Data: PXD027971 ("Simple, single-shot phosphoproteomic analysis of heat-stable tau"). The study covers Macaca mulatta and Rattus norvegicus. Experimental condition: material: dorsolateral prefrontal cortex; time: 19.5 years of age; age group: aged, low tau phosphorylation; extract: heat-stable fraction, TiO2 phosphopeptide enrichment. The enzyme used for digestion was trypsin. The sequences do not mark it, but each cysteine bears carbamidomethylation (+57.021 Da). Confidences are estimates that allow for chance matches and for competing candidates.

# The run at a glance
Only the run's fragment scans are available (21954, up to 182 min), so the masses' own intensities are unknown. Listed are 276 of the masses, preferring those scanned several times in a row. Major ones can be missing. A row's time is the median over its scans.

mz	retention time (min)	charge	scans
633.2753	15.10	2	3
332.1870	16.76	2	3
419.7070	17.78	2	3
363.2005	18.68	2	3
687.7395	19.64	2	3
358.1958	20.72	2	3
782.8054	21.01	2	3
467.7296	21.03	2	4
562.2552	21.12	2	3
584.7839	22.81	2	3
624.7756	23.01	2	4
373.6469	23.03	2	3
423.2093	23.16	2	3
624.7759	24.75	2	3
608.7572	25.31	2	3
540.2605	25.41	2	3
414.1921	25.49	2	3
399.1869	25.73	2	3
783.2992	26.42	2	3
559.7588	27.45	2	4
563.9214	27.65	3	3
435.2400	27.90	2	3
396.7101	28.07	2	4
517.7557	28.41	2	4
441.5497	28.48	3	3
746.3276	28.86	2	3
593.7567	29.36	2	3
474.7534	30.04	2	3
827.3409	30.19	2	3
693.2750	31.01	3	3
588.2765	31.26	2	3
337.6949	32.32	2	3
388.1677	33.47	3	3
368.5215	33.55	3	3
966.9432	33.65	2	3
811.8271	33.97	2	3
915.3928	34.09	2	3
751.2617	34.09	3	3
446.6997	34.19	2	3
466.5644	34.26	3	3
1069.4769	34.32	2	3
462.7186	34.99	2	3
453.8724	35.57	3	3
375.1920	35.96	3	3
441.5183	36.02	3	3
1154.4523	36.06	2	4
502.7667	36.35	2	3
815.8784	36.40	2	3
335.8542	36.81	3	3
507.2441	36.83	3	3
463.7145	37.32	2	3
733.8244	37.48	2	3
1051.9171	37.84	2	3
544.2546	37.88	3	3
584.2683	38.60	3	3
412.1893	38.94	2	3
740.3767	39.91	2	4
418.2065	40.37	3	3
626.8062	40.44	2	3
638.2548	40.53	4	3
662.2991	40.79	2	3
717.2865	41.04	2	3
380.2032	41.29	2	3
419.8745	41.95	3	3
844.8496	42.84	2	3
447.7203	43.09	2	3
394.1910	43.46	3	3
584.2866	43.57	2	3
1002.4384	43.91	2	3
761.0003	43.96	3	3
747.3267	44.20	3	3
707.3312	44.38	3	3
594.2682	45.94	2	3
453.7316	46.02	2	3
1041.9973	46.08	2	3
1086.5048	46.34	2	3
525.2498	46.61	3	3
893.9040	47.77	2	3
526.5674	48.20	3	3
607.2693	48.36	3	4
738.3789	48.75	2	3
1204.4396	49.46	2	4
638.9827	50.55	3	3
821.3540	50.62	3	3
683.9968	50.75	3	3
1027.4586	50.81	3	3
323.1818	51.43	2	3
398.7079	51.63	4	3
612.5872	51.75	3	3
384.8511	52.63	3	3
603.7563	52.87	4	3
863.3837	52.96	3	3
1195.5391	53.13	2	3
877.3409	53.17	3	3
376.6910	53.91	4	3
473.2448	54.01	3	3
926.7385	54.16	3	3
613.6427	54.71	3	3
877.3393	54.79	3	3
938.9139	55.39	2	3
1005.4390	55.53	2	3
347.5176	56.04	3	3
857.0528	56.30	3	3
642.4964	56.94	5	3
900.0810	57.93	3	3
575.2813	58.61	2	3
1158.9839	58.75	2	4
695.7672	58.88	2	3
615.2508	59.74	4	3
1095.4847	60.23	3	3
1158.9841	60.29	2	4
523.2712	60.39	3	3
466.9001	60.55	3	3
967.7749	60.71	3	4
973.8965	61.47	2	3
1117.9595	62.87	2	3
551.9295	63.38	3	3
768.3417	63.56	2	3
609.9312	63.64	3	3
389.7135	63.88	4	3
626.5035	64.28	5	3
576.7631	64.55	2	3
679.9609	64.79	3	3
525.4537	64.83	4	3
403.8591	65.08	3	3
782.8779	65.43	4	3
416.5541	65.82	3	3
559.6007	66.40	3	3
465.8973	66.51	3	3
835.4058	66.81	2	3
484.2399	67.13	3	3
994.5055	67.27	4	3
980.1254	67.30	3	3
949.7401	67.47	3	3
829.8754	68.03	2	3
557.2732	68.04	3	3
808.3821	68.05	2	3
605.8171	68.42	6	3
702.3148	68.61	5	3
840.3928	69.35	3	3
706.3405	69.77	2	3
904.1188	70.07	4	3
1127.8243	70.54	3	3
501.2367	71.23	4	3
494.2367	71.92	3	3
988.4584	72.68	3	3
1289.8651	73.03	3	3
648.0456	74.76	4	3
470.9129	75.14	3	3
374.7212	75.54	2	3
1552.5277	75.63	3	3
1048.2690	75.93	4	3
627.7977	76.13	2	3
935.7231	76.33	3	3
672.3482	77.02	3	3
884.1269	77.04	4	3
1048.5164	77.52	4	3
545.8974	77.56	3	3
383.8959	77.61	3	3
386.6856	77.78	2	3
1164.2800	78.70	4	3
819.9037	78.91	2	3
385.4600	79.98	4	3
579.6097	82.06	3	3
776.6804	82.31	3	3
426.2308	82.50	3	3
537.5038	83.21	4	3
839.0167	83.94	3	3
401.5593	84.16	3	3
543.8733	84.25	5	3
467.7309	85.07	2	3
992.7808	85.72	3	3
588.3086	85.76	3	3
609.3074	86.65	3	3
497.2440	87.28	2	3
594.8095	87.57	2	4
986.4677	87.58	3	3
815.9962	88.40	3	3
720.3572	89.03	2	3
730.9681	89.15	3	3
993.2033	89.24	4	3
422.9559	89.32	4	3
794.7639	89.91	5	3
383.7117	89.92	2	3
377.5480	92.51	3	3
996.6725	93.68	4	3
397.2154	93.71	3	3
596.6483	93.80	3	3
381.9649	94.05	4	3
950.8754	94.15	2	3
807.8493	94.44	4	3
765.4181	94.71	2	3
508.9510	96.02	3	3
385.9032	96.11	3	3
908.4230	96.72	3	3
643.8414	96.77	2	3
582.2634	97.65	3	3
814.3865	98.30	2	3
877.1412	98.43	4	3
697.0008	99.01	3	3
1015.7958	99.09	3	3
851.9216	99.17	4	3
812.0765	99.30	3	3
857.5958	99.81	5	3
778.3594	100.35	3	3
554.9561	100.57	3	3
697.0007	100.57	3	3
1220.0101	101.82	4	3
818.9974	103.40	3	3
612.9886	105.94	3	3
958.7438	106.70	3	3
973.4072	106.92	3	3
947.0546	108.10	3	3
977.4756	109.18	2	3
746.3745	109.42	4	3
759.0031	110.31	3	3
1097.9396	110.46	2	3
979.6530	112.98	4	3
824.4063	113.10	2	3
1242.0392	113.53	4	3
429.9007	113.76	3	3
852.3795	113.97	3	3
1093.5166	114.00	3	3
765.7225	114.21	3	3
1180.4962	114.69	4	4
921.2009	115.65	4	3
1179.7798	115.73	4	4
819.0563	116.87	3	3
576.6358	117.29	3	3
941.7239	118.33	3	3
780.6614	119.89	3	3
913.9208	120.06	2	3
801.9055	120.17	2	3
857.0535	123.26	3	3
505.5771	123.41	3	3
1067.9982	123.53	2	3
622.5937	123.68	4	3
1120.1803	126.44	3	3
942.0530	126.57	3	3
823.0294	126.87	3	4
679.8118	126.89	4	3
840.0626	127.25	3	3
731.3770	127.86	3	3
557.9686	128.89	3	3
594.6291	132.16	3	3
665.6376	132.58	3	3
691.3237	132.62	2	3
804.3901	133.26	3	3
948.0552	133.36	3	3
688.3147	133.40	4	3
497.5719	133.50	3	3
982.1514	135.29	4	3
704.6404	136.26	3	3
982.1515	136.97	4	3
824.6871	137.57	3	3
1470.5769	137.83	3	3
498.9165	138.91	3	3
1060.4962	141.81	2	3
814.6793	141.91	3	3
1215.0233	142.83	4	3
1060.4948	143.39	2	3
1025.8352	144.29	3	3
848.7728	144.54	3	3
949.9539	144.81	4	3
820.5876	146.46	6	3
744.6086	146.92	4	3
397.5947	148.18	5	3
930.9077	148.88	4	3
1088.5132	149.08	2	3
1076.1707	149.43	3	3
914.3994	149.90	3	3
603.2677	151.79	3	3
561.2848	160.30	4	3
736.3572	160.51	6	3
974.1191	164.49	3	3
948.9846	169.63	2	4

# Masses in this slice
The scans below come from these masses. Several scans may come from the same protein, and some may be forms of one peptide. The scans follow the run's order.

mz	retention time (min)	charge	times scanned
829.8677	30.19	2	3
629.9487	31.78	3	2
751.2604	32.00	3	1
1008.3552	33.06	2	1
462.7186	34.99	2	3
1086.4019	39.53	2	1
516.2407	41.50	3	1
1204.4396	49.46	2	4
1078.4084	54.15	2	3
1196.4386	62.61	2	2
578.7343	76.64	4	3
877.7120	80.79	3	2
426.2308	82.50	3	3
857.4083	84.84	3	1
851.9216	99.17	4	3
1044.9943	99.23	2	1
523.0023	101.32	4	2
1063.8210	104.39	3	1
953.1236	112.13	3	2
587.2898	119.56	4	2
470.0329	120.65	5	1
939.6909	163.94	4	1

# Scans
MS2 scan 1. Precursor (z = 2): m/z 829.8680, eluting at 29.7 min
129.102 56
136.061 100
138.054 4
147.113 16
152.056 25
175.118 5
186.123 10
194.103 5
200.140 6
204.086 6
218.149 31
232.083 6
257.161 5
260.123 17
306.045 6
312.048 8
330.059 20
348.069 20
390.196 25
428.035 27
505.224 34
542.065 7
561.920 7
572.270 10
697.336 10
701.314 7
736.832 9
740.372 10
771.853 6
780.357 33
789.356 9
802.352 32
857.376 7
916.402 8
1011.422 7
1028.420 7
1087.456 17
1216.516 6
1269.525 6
Top hit: ADAGKDANNPAEDGDAK
How sure: high
Fragment annotation:
129.102,y1-H2O
505.224,y5
802.352,y8
218.149,y2
390.196,y4
147.113,y1
736.832,y15++
916.402,y9
701.314,y14++
857.376,b9
1216.516,y12
200.140,y2-H2O
1269.525,b13
257.161,int AGK

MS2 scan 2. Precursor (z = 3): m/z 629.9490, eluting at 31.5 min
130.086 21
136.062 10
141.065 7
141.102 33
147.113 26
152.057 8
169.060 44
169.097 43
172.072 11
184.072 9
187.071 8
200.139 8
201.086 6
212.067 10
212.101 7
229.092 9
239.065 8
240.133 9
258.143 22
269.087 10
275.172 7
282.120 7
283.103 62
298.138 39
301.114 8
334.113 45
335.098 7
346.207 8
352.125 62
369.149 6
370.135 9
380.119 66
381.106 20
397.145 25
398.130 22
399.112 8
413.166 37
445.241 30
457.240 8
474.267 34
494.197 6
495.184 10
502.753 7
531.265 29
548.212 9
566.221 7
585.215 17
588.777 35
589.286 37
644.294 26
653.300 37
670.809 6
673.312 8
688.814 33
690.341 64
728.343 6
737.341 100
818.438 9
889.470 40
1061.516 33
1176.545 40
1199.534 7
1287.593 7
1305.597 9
Top hit: DANNPAEDGDAKTDQAQK
How sure: high
Fragment annotation:
737.341,y14++
690.341,y6
283.103,b3-H2O
169.060,b2-H2O
169.097,int PA
1176.545,y11
889.470,y8
298.138,int PAE
589.286,y5
413.166,int PAED
653.300,y12++
588.777,y11++
474.267,y4
141.102,int PA-CO
688.814,y13++
1061.516,y10
445.241,y8++
531.265,y10++
644.294,y12-H2O++
147.113,y1
397.145,b4-H2O
398.130,b4-NH3
258.143,y2-NH3
130.086,y1-NH3
585.215,int PAEDGD
495.184,b5-NH3
818.438,y7
1305.597,y12
229.092,int NN
346.207,y3
200.139,int AK
187.071,b2
301.114,b3
457.240,y4-NH3
673.312,y6-NH3
275.172,y2
502.753,y9++
566.221,b6-NH3
212.101,int NP
1287.593,y12-H2O
728.343,y14-H2O++
494.197,b5-H2O
201.086,int AE

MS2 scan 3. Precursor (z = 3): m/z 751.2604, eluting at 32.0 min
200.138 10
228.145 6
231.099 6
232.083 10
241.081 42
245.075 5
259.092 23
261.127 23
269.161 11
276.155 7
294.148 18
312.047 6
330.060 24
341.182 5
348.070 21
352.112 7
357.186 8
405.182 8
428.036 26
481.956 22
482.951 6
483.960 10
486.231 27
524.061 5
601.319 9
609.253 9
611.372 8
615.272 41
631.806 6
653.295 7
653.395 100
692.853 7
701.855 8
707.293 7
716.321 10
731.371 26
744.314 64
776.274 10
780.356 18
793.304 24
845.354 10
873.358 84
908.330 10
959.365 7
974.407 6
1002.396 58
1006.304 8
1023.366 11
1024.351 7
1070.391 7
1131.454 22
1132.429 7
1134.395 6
Top hit: RAEEEEEEEDDDS[+79.9663]GEEM[+15.9949]K
How sure: high
Fragment annotation:
873.358,b7
744.314,b6
1002.396,b8
241.081,int EE-H2O
615.272,b5
486.231,b4
793.304,y7-H3PO4
259.092,int EE
294.148,y2
716.321,a6
908.330,y8-H3PO4
609.253,y5
1006.304,y8
405.182,y3-H2O
357.186,b3
974.407,a8
228.145,b2
231.099,int EE-CO
245.075,int ED

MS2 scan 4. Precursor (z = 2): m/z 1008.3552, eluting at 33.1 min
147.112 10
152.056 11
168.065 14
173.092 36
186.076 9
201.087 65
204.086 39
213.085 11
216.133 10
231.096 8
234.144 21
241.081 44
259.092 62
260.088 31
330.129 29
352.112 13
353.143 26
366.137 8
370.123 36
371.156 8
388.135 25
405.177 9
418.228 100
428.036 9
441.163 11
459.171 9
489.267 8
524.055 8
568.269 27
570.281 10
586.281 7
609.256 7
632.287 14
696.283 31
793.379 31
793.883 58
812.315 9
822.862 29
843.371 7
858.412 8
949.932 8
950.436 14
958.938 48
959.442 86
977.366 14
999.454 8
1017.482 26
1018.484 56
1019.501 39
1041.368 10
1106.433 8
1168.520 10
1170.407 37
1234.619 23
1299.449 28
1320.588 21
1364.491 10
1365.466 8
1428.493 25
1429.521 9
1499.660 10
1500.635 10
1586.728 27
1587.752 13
Top hit: AEEEEEEEDDDSGEEM[+15.9949]K
How sure: high
Fragment annotation:
201.087,b2
1170.407,y10
173.092,a2
370.123,int EEE-H2O
696.283,y6
260.088,int DSG
330.129,b3
1299.449,y11
388.135,int EEE
1428.493,y12
632.287,y6-CH4SO
977.366,y9-CH4SO
441.163,b4-H2O
147.112,y1
1041.368,y9
1364.491,y12-CH4SO
405.177,y3-H2O
459.171,b4
609.256,y5

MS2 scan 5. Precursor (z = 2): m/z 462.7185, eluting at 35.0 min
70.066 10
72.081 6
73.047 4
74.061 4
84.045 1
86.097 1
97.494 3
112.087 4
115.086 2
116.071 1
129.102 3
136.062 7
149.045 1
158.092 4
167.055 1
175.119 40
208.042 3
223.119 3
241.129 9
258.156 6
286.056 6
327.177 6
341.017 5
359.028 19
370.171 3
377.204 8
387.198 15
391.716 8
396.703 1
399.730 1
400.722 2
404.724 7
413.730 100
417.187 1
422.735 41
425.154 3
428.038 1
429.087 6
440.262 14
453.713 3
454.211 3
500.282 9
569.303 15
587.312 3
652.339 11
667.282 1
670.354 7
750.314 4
Top hit: TRS[+79.9663]LPDR
How sure: high
Fragment annotation:
413.730,p-H3PO4++
175.119,y1
569.303,y5-H3PO4
387.198,y3
440.262,b4-H3PO4
652.339,b6-H3PO4
70.066,imm P
500.282,y4
241.129,b2-NH3
258.156,b2
327.177,b3-H3PO4
112.087,imm R-NH3
158.092,y1-NH3
74.061,a1
750.314,b6
454.211,p-H2O++ iso1
425.154,b3
453.713,p-H2O++
370.171,y3-NH3
86.097,imm L/I
667.282,y5

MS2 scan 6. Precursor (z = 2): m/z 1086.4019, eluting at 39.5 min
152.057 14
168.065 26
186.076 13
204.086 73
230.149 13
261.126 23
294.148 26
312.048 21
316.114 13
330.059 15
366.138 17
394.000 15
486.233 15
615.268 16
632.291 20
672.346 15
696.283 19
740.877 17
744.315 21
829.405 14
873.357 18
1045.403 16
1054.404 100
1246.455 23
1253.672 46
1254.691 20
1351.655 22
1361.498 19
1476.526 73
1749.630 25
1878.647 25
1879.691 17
Relative to scan 3, the neutral mass is about 79.97 Da lighter. Recurring here: that scan's b4, b5, b6, b7 and y2.
Top hit: RAEEEEEEEDDDSGEEM[+15.9949]K
How sure: high
Fragment annotation:
1054.404,p-CH4SO++
1476.526,b12
294.148,y2
1878.647,b16
1749.630,b15
1246.455,b10
744.315,b6
632.291,y6-CH4SO
1361.498,b11
696.283,y6
873.357,b7
615.268,b5
486.233,b4
316.114,int GEE
230.149,y2-CH4SO

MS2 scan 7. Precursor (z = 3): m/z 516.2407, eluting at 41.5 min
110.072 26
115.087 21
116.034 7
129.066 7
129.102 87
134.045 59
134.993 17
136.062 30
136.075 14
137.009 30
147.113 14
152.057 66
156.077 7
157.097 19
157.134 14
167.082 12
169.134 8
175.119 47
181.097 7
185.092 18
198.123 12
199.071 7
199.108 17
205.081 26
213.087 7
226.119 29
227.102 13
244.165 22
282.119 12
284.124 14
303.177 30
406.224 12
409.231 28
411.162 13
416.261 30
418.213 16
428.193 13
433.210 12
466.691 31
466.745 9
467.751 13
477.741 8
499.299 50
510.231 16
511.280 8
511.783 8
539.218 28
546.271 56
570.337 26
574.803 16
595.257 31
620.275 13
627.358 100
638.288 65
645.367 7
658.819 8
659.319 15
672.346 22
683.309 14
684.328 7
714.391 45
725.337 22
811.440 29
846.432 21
Top hit: VGSHEQPSGAT[+79.9663]LQR
How sure: high
Fragment annotation:
627.358,y6-H3PO4
129.102,a2
638.288,b6
499.299,y4-H3PO4
175.119,y1
714.391,y7-H3PO4
416.261,y3
303.177,y2
811.440,y8-H3PO4
226.119,b3-H2O
110.072,imm H
570.337,y5-H3PO4
725.337,y6
157.097,b2
185.092,int PS
510.231,b5
411.162,int GSHE
620.275,b6-H2O
282.119,int GSH
167.082,int PS-H2O
406.224,y8-H3PO4++
129.066,int GA

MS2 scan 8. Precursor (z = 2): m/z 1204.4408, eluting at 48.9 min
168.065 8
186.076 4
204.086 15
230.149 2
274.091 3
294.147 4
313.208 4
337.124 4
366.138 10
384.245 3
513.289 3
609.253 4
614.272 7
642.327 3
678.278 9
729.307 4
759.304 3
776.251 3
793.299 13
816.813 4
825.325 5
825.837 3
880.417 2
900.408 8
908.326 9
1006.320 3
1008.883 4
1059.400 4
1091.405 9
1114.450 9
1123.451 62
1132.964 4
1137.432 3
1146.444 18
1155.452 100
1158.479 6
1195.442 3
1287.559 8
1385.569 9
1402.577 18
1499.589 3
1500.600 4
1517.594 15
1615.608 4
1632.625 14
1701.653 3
Compared with scan 3, the neutral mass is about 156.11 Da heavier. The peaks in common include scan 3's y2, y5 and y8. Moved by the same mass: scan 3's b2 to 384.245 (b3 here), b3 to 513.289 (b4 here), b4 to 642.327 (b5 here), b6 to 900.408 (b7 here), b8 to 1158.479 (b9 here).
Top hit: RRAEEEEEEEDDDS[+79.9663]GEEM[+15.9949]K
How sure: high
Fragment annotation:
1155.452,p-H3PO4++
1402.577,b11
1517.594,b12
1632.625,b13
793.299,y7-H3PO4
678.278,y6-H3PO4
908.326,y8-H3PO4
900.408,b7
1287.559,b10
1158.479,b9
816.813,b13++
1008.883,b17-H3PO4++
1500.600,b12-H2O iso1
1615.608,b13-NH3
609.253,y5
313.208,b2
294.147,y2
776.251,y6
642.327,b5
1195.442,p-H2O++
1006.320,y8
1701.653,b14-H3PO4
1499.589,b12-H2O
513.289,b4
759.304,b12++
384.245,b3
230.149,y2-CH4SO

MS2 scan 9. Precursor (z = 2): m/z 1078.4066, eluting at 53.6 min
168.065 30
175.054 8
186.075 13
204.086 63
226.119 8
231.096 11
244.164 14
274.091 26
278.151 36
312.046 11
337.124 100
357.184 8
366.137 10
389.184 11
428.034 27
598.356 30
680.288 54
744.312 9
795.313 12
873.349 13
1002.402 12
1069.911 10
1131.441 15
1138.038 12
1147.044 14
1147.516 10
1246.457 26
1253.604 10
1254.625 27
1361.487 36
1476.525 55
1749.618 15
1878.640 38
Against scan 6, the neutral mass is about 15.99 Da lighter. Recurring here: scan 6's b6, b7, b10, b11, b12, b15 and b16. Moved by the same mass: that scan's y2 to 278.151, y6 to 680.288.
Top hit: RAEEEEEEEDDDSGEEMK
How sure: high
Fragment annotation:
1476.525,b12
680.288,y6
1878.640,b16
278.151,y2
1361.487,b11
1246.457,b10
1749.618,b15
1131.441,b9
873.349,b7
795.313,y7
1002.402,b8
389.184,y3-H2O
1069.911,p-NH3++
744.312,b6
357.184,b3

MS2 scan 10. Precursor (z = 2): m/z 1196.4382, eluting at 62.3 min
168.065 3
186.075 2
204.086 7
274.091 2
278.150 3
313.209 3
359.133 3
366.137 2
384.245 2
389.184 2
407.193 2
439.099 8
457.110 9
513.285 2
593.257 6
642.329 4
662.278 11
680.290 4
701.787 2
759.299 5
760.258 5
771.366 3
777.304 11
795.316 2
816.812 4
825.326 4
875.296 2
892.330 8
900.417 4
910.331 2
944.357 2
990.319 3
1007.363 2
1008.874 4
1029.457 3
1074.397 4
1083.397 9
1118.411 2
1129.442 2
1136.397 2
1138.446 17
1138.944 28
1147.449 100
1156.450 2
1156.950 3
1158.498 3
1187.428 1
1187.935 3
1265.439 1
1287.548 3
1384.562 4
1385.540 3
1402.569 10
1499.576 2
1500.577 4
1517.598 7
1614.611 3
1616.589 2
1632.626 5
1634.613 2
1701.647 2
Relative to scan 8, the neutral mass is about 16.01 Da lighter. The peaks in common include that scan's b7, b9, b10, b11, b12, b12++, b13 and b13++. Shifted by that mass: scan 8's y2 to 278.150, y5 to 593.257, y6 to 760.258, y8 to 990.319.
Top hit: RRAEEEEEEEDDDS[+79.9663]GEEMK
How sure: high
Fragment annotation:
1147.449,p-H3PO4++
777.304,y7-H3PO4
662.278,y6-H3PO4
1402.569,b11
892.330,y8-H3PO4
1517.598,b12
593.257,y5
759.299,b12++
760.258,y6
1632.626,b13
1074.397,b18-H3PO4++
816.812,b13++
1500.577,b12-NH3
900.417,b7
1008.874,b17-H3PO4++
1384.562,b11-H2O
642.329,b5
1029.457,b8
771.366,b6
1385.540,b11-NH3
990.319,y8
313.209,b2
1287.548,b10
1614.611,b13-H2O
278.150,y2
1158.498,b9
1187.935,p-NH3++
389.184,y3-H2O
407.193,y3
1499.576,b12-H2O
1007.363,y9-H3PO4
513.285,b4
944.357,b16-H3PO4++
1701.647,b14-H3PO4
384.245,b3
875.296,y7
701.787,b11++
1136.397,y10-H3PO4
1265.439,y11-H3PO4
1187.428,p-H2O++

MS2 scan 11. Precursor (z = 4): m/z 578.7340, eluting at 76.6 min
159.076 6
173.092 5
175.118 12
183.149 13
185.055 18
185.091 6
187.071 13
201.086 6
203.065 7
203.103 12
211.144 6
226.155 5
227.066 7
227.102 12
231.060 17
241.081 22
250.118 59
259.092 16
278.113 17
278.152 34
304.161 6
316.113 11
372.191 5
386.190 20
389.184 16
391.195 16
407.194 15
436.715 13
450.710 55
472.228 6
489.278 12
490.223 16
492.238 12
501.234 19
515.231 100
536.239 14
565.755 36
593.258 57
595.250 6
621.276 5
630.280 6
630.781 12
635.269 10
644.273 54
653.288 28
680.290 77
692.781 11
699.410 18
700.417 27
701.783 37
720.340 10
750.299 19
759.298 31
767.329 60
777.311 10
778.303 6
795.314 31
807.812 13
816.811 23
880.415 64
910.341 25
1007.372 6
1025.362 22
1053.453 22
Relative to scan 10, the neutral mass is about 79.95 Da lighter. Shared peaks include scan 10's b11++, b12++, b13++, y2, y3 and y5. Moved by the same mass: that scan's y6 to 680.290.
Top hit: RRAEEEEEEEDDDSGEEMK
How sure: high
Fragment annotation:
515.231,b8++
680.290,y6
593.258,y5
450.710,b7++
644.273,b10++
701.783,b11++
278.152,y2
795.314,y7
759.298,b12++
910.341,y8
816.811,b13++
241.081,int EE-H2O
1025.362,y9
386.190,b6++
750.299,b12-H2O++
185.055,int DS-H2O
231.060,int DD
259.092,int EE
389.184,y3-H2O
407.194,y3
536.239,y4
807.812,b13-H2O++
187.071,int GE
316.113,int GEE
692.781,b11-H2O++
635.269,b10-H2O++
777.311,y7-H2O
203.065,int DS
201.086,int AE
159.076,int GE-CO
173.092,int AE-CO

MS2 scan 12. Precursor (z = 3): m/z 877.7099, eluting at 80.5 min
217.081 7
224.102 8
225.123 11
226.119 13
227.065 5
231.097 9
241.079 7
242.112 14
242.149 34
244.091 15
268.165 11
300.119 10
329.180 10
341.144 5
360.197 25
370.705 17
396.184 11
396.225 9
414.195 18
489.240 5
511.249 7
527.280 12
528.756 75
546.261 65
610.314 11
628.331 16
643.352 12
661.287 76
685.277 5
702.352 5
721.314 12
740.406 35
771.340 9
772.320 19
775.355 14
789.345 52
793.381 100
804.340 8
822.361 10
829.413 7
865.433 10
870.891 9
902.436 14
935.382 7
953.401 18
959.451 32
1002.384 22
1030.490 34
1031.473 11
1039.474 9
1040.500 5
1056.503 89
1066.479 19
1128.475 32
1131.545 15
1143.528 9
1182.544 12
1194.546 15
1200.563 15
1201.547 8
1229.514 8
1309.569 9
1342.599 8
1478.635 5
Top hit: LQSTEFSPSGSETGS[+79.9663]PGLQN[+0.9840]GEGQR
How sure: fairly high
Fragment annotation:
1056.503,y10
661.287,y6
528.756,y10++
546.261,y5
789.345,y7
242.149,b2
959.451,y9
360.197,y3
772.320,y7-NH3
414.195,int GLQN[+0.9840]
244.091,int QN[+0.9840]
775.355,b7-H2O
902.436,y8
242.112,int PSG
1182.544,y12-H3PO4
225.123,b2-NH3
268.165,int PGL
329.180,b3
822.361,y17-H3PO4++
870.891,y18-H3PO4++
771.340,y7-H2O
1039.474,y10-NH3
396.225,int PGLQ
231.097,int TE
224.102,int PSG-H2O
511.249,int PGLQN[+0.9840]
217.081,int SE
489.240,y4

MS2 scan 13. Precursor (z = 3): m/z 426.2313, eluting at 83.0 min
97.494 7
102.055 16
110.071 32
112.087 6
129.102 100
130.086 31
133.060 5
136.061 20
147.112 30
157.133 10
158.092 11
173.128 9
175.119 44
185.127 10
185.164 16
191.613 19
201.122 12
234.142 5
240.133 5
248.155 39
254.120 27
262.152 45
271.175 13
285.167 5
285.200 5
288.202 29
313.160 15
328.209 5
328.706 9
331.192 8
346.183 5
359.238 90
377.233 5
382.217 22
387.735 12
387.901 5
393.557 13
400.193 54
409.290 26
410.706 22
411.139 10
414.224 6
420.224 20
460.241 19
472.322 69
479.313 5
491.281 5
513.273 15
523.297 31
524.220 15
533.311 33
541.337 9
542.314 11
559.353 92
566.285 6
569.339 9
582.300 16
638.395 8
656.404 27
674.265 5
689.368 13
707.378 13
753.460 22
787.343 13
Top hit: LSRS[+79.9663]PPSLALR
How sure: fairly high
Also possible: LS[+79.9663]RSPPSLALR (very low)
Fragment annotation, assuming the first:
559.353,y5
359.238,y3
472.322,y4
262.152,b5-H3PO4++
175.119,y1
533.311,y10-H3PO4++
523.297,b5-H3PO4
288.202,y2
656.404,y6
753.460,y7
420.224,p-H2O+++
582.300,y10++
524.220,b4
707.378,b7-H3PO4
271.175,y2-NH3
787.343,b7-H2O
201.122,b2
158.092,y1-NH3
411.139,int SRS[+79.9663]
157.133,int LA-CO
185.127,int LA
328.706,y6++
541.337,y5-H2O
173.128,a2
638.395,y6-H2O
112.087,imm R-NH3
377.233,y7++

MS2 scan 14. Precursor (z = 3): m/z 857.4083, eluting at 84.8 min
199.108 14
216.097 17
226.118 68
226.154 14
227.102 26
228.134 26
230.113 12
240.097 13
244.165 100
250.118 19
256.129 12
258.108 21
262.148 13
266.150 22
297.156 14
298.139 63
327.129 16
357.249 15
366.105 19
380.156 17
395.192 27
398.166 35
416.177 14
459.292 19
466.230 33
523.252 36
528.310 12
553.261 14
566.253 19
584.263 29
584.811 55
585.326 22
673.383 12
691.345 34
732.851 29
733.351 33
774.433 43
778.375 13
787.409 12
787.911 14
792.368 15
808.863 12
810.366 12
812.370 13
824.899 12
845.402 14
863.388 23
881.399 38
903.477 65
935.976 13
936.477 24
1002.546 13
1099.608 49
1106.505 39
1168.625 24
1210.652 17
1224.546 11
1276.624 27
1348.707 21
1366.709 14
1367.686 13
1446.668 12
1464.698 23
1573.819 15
Top hit: EGAASPAPEAPQPTS[+79.9663]PVETSTQLPK
How sure: high
Fragment annotation:
244.165,y2
226.118,int PQ
903.477,y8
298.139,int APE
584.811,y11-H3PO4++
1099.608,y10
774.433,y7
1106.505,b12
881.399,b10
523.252,int PEAPQ
398.166,b5-H2O
733.351,y13++ iso1
466.230,int PAPEA
732.851,y13++
584.263,b7
395.192,int PAPE
227.102,int PE
1168.625,y11-H3PO4
1464.698,y13
863.388,b10-H2O
266.150,int PAP
258.108,b3
566.253,b7-H2O
366.105,int PTS[+79.9663]
357.249,y3
416.177,b5
297.156,int APQ
226.154,y2-H2O
199.108,int PT
845.402,y15++
1366.709,y13-H3PO4
1002.546,y9
240.097,b3-H2O
230.113,a3
673.383,y6
810.366,b9
1446.668,y13-H2O
256.129,int ASP

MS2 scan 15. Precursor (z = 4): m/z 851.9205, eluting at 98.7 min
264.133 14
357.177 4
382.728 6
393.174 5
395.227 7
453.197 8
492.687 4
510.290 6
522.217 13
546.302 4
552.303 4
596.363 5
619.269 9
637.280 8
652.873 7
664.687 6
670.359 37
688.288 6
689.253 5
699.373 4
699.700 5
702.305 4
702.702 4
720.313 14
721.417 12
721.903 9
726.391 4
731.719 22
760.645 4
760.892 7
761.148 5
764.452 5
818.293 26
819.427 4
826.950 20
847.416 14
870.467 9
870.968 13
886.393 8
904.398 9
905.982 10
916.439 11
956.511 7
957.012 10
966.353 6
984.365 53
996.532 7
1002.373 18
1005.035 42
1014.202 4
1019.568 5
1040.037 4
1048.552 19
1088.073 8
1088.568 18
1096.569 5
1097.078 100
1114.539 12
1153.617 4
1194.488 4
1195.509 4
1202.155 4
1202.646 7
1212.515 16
Top hit: T[+79.9663]PSPPEEPSPLPSPTASPNHTLAPASPAPARPR
How sure: low
Also possible: TPS[+79.9663]PPEEPSPLPSPTASPNHTLAPASPAPARPR (low)
Fragment annotation, assuming the first:
1097.078,y22++
984.365,b9-H2O
1005.035,y20++
670.359,y20+++
818.293,b7
731.719,y22+++
826.950,y16++
1048.552,y21++
1088.568,y22-NH3++
1002.373,b9
1212.515,b11
847.416,p-H2O++++
720.313,b7-H3PO4
870.968,y17++ iso1
1114.539,b11-H3PO4
957.012,y19++ iso1
905.982,y18++
904.398,b9-H3PO4
870.467,y17++
453.197,int PPEE
1088.073,y22-H2O++
637.280,int PSPPEE
956.511,y19++
996.532,y20-NH3++
760.892,y30++++ iso1
652.873,y13++
395.227,int PSPL
510.290,y10++
382.728,y7++
689.253,b6
1019.568,y10
764.452,y7
596.363,y5
761.148,y30++++ iso2
1202.155,y24++
1153.617,y23++
1040.037,y21-NH3++
699.373,y21+++
760.645,y30++++
357.177,int SPTA

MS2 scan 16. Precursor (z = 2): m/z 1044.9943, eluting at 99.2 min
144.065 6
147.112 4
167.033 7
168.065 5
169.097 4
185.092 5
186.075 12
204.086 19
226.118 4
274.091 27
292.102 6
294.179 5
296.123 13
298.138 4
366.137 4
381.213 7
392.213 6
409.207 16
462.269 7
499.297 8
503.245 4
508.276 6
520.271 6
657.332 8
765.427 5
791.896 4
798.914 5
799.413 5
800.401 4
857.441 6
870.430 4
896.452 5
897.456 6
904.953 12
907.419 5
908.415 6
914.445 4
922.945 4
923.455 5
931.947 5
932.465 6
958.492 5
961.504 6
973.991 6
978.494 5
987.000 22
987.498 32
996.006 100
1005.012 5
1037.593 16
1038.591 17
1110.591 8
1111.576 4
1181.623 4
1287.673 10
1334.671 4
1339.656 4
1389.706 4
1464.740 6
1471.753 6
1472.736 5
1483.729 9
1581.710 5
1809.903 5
Top hit: S[+79.9663]LPDRTPFHTSLHQGTSK
How sure: high
Fragment annotation:
996.006,p-H3PO4++
904.953,y16++
657.332,y6
392.213,y4
857.441,y8
520.271,y5
897.456,b8-H3PO4 iso1
961.504,y17++
799.413,y14++ iso1
896.452,b8-H3PO4
798.914,y14++
958.492,y9
800.401,b14-H3PO4++
503.245,y5-NH3
1334.671,b12-H3PO4
147.112,y1
922.945,b17-H3PO4++

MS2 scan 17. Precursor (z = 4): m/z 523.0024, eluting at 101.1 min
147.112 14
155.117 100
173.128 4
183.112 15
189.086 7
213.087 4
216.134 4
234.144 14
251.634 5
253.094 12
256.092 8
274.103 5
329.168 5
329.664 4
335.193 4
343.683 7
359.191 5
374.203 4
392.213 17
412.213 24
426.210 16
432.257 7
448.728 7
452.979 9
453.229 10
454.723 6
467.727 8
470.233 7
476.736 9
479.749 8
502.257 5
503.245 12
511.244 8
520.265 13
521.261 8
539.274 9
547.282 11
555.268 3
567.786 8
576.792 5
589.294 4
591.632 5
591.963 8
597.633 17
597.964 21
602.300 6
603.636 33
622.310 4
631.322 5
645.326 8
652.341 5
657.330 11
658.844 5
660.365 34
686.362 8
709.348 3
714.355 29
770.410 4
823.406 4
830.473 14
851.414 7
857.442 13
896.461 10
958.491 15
The same neutral mass as scan 16, in a different charge state, but 2 min later. The peaks in common include scan 16's y1, y4, y5, y6, y8 and y9.
Top hit: S[+79.9663]LPDRTPFHTSLHQGTSK
How sure: low
Also possible: SLPDRT[+79.9663]PFHTSLHQGTSK (low)
Fragment annotation, assuming the first:
603.636,y16+++
714.355,int PDRTPF
392.213,y4
958.491,y9
183.112,b2-H3PO4
234.144,y2
147.112,y1
520.265,y5
857.442,y8
503.245,y5-NH3
253.094,a2
657.330,y6
896.461,b8-H3PO4
453.229,y16++++ iso1
539.274,y10-H2O++
452.979,y16++++
567.786,b10-H3PO4++
479.749,y9++
470.233,int PDRT
448.728,b8-H3PO4++
329.168,y6++
652.341,b6-H3PO4
502.257,y5-H2O
251.634,y5-H2O++
374.203,y4-H2O
770.410,y7
216.134,y2-H2O
335.193,y3

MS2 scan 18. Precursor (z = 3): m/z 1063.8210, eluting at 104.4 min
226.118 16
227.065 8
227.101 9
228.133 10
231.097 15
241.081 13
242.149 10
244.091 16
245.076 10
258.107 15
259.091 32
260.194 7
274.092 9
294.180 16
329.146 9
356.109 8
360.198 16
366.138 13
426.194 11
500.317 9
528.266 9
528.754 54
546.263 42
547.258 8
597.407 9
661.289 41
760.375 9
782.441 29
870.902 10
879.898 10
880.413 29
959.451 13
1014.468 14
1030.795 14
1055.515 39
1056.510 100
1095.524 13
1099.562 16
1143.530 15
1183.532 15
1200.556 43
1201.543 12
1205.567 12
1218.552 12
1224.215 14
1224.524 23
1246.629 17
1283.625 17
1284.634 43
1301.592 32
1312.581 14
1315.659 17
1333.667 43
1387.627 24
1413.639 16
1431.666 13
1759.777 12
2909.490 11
Compared with scan 12, this peptide measures about 558.33 Da heavier. The peaks in common include that scan's y3, y5, y6, y9, y10 and y10++.
Top hit: T[+79.9663]TLSRLQSTEFSPSGSETGSPGLQN[+0.9840]GEGQR
How sure: fairly high
Fragment annotation:
1056.510,y10
528.754,y10++
1200.556,y12
1333.667,b12-H3PO4
546.263,y5
661.289,y6
1301.592,y13
782.441,b7-H3PO4
880.413,b7
1246.629,b11-H3PO4
1099.562,b10-H3PO4
360.198,y3
1413.639,b12-H2O
244.091,int QN[+0.9840]
1143.530,y11
1183.532,y12-NH3
231.097,int TE
1095.524,b22-H3PO4++
959.451,y9
1431.666,b12
1759.777,b16
242.149,int LQ
870.902,y18-H2O++
879.898,y18++
329.146,int SPSG

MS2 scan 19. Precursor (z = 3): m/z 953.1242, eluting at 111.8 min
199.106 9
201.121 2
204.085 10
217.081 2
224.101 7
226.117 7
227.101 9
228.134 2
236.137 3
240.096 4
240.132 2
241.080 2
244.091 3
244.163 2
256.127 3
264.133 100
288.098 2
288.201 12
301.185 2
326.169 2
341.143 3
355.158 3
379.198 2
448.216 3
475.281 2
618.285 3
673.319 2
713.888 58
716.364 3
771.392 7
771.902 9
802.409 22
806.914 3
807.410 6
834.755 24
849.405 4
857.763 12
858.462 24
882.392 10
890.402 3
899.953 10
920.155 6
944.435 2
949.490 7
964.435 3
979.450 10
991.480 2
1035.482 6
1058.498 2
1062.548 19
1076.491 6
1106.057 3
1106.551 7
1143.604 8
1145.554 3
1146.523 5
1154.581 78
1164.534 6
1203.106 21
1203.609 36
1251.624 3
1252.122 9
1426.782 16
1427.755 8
Top hit: STS[+79.9663]PPPSPEVWADSRSPGIISQASAPR
How sure: low
Also possible: S[+79.9663]TSPPPSPEVWADSRSPGIISQASAPR (very low); ST[+79.9663]SPPPSPEVWADSRSPGIISQASAPR (very low)
Fragment annotation, assuming the first:
1154.581,y22++
713.888,y14++
1203.609,y23++ iso1
834.755,y24+++
1203.106,y23++
1062.548,y20++
1426.782,y14
899.953,y17++
1252.122,y24++ iso1
949.490,y18++
771.392,y15++
1106.551,y21++ iso1
1145.554,y22-H2O++
1251.624,y24++
256.127,int SAP
355.158,b4-H3PO4
716.364,y7
806.914,y16++
1106.057,y21++
326.169,int PEV

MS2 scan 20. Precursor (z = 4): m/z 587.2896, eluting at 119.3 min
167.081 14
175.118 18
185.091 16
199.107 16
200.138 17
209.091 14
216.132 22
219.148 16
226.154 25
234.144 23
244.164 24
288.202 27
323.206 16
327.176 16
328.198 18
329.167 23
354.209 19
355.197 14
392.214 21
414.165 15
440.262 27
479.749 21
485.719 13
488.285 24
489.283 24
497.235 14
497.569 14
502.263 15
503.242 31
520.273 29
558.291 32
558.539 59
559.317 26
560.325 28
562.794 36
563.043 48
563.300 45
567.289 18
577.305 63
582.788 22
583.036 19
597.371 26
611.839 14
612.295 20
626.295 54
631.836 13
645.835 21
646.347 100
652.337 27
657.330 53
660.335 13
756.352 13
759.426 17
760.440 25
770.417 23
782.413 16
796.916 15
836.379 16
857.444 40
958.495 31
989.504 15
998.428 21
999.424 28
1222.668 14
Against scan 16, this peptide measures about 257.16 Da heavier. The peaks in common include scan 16's y4, y5, y6, y8 and y9.
Top hit: T[+79.9663]RSLPDRTPFHTSLHQGTSK
How sure: low
Also possible: TRS[+79.9663]LPDRTPFHTSLHQGTSK (low)
Fragment annotation, assuming the first:
577.305,b10-H3PO4++
626.295,b10++
657.330,y6
563.043,p-H3PO4++++ iso1
857.444,y8
562.794,p-H3PO4++++
958.495,y9
503.242,y5-NH3
520.273,y5
440.262,b4-H3PO4
652.337,b6-H3PO4
234.144,y2
329.167,y6++
770.417,y7
216.132,y2-H2O
582.788,p-H2O++++
479.749,y9++
392.214,y4
645.835,b11-H3PO4++
583.036,p-NH3++++
567.289,int PDRTP
327.176,b3-H3PO4
502.263,y5-H2O
497.569,b12+++ iso1
497.235,b12+++

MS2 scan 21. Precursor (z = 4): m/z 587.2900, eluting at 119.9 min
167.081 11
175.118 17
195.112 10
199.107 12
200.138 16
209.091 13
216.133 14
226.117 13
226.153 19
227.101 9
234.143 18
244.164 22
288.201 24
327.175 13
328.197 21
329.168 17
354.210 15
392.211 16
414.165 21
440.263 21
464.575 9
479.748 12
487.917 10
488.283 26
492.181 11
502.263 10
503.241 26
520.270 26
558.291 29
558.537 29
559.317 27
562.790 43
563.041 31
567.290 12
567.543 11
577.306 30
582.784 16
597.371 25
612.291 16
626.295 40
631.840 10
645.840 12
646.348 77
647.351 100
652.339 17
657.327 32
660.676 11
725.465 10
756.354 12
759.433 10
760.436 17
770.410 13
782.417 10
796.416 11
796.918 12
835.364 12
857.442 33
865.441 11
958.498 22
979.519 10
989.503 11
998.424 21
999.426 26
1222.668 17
Relative to scan 16, this peptide measures about 257.16 Da heavier. Shared peaks include scan 16's y4, y5, y6, y8 and y9.
Top hit: TRS[+79.9663]LPDRTPFHTSLHQGTSK
How sure: low
Also possible: T[+79.9663]RSLPDRTPFHTSLHQGTSK (low)
Fragment annotation, assuming the first:
562.790,p-H3PO4++++
626.295,b10++
857.442,y8
657.327,y6
563.041,p-H3PO4++++ iso1
577.306,b10-H3PO4++
503.241,y5-NH3
520.270,y5
958.498,y9
440.263,b4-H3PO4
234.143,y2
329.168,y6++
652.339,b6-H3PO4
582.784,p-H2O++++
392.211,y4
216.133,y2-H2O
327.175,b3-H3PO4
770.410,y7
796.918,b14-H3PO4++ iso1
479.748,y9++
645.840,b11-H3PO4++
796.416,b14-H3PO4++
502.263,y5-H2O

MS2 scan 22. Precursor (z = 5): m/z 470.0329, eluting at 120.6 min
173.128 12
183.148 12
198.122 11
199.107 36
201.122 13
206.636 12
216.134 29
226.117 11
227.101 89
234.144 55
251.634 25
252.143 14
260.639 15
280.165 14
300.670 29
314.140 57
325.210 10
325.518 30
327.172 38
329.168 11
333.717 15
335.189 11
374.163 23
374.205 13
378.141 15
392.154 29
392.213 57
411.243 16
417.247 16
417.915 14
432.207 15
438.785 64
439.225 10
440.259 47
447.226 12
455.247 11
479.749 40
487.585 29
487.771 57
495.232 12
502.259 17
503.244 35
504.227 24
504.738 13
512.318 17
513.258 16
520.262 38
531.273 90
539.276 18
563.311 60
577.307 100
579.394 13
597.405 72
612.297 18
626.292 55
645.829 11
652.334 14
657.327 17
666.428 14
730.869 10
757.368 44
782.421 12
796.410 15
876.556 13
Top hit: T[+79.9663]RSLPDRTPFHTSLHQGTSK
How sure: low
Also possible: TRS[+79.9663]LPDRTPFHTSLHQGTSK (low)
Fragment annotation, assuming the first:
577.307,b10-H3PO4++
392.213,y4
234.144,y2
626.292,b10++
440.259,b4-H3PO4
479.749,y9++
327.172,b3-H3PO4
503.244,y5-NH3
216.134,y2-H2O
251.634,y5-H2O++
374.163,int QGTS
539.276,y10-H2O++
502.259,y5-H2O
657.327,y6
796.410,b14-H3PO4++
260.639,y5++
652.334,b6-H3PO4
374.205,y4-H2O
495.232,b8-H2O++
447.226,y12+++
455.247,b8-H3PO4++
329.168,y6++
645.829,b11-H3PO4++
335.189,y3
439.225,int HTSL

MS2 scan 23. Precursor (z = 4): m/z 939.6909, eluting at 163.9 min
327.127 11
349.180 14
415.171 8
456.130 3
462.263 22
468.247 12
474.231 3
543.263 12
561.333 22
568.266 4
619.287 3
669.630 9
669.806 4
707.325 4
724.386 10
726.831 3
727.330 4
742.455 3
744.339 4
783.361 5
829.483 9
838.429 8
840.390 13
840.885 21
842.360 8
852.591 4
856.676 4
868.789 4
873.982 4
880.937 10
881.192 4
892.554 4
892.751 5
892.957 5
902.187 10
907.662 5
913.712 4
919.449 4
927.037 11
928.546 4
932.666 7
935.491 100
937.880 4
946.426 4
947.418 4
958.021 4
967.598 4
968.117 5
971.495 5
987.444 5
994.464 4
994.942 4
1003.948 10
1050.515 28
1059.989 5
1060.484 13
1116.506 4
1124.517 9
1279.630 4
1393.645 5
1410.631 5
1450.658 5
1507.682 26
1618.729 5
Top hit: not identified
Several fragments fit a peptide of similar m/z: HGGYKPSDEHKTDLNPDNLQGGDDLDPNYVLSSR, charge 4, m/z 939.19; its peaks: y3 349.180, b4 415.171, y5 561.333, y8 935.491, y9 1050.515

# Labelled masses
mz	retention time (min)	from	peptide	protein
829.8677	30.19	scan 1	ADAGKDANNPAEDGDAK	Hmgn2
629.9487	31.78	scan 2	DANNPAEDGDAKTDQAQK	Hmgn2
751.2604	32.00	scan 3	RAEEEEEEEDDDS[+79.9663]GEEM[+15.9949]K	DMTN
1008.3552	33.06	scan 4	AEEEEEEEDDDSGEEM[+15.9949]K	DMTN
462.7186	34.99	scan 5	TRS[+79.9663]LPDR	DMTN
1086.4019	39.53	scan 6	RAEEEEEEEDDDSGEEM[+15.9949]K	DMTN
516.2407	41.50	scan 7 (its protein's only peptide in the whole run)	VGSHEQPSGAT[+79.9663]LQR	MTSS2 (rests on one peptide)
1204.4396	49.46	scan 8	RRAEEEEEEEDDDS[+79.9663]GEEM[+15.9949]K	DMTN
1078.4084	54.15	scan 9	RAEEEEEEEDDDSGEEMK	DMTN
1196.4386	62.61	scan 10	RRAEEEEEEEDDDS[+79.9663]GEEMK	DMTN
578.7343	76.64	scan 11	RRAEEEEEEEDDDSGEEMK	DMTN
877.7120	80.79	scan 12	LQSTEFSPSGSETGS[+79.9663]PGLQN[+0.9840]GEGQR	DMTN
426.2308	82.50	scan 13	LSRS[+79.9663]PPSLALR (site uncertain)	ARHGEF11
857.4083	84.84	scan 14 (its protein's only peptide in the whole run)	EGAASPAPEAPQPTS[+79.9663]PVETSTQLPK	CCDC9 (rests on one peptide)
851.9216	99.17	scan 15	T[+79.9663]PSPPEEPSPLPSPTASPNHTLAPASPAPARPR (site uncertain)	AMPH
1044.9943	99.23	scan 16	S[+79.9663]LPDRTPFHTSLHQGTSK	DMTN
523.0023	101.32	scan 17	S[+79.9663]LPDRTPFHTSLHQGTSK (site uncertain)	DMTN
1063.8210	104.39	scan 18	T[+79.9663]TLSRLQSTEFSPSGSETGSPGLQN[+0.9840]GEGQR	DMTN
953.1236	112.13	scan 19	STS[+79.9663]PPPSPEVWADSRSPGIISQASAPR (site uncertain)	DMTN
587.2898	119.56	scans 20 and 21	TRS[+79.9663]LPDRTPFHTSLHQGTSK (site uncertain)	DMTN
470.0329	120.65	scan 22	T[+79.9663]RSLPDRTPFHTSLHQGTSK (site uncertain)	DMTN
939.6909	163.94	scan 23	unknown	-

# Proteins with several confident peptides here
- Scans 1 and 2: 2 peptides of Non-histone chromosomal protein HMG-17 (Hmgn2, P18437, Rattus norvegicus). These scans cover residues 60-82 of its 90 residues.
- Scans 3, 4, 5, 6, 8, 9, 10, 11, 12, 16, 17, 18, 19, 20, 21 and 22: 9 peptides of Dematin (DMTN, I0FPW9). These scans cover residues 90-116, 213-231, 267-286 and 296-325 of its 405 residues.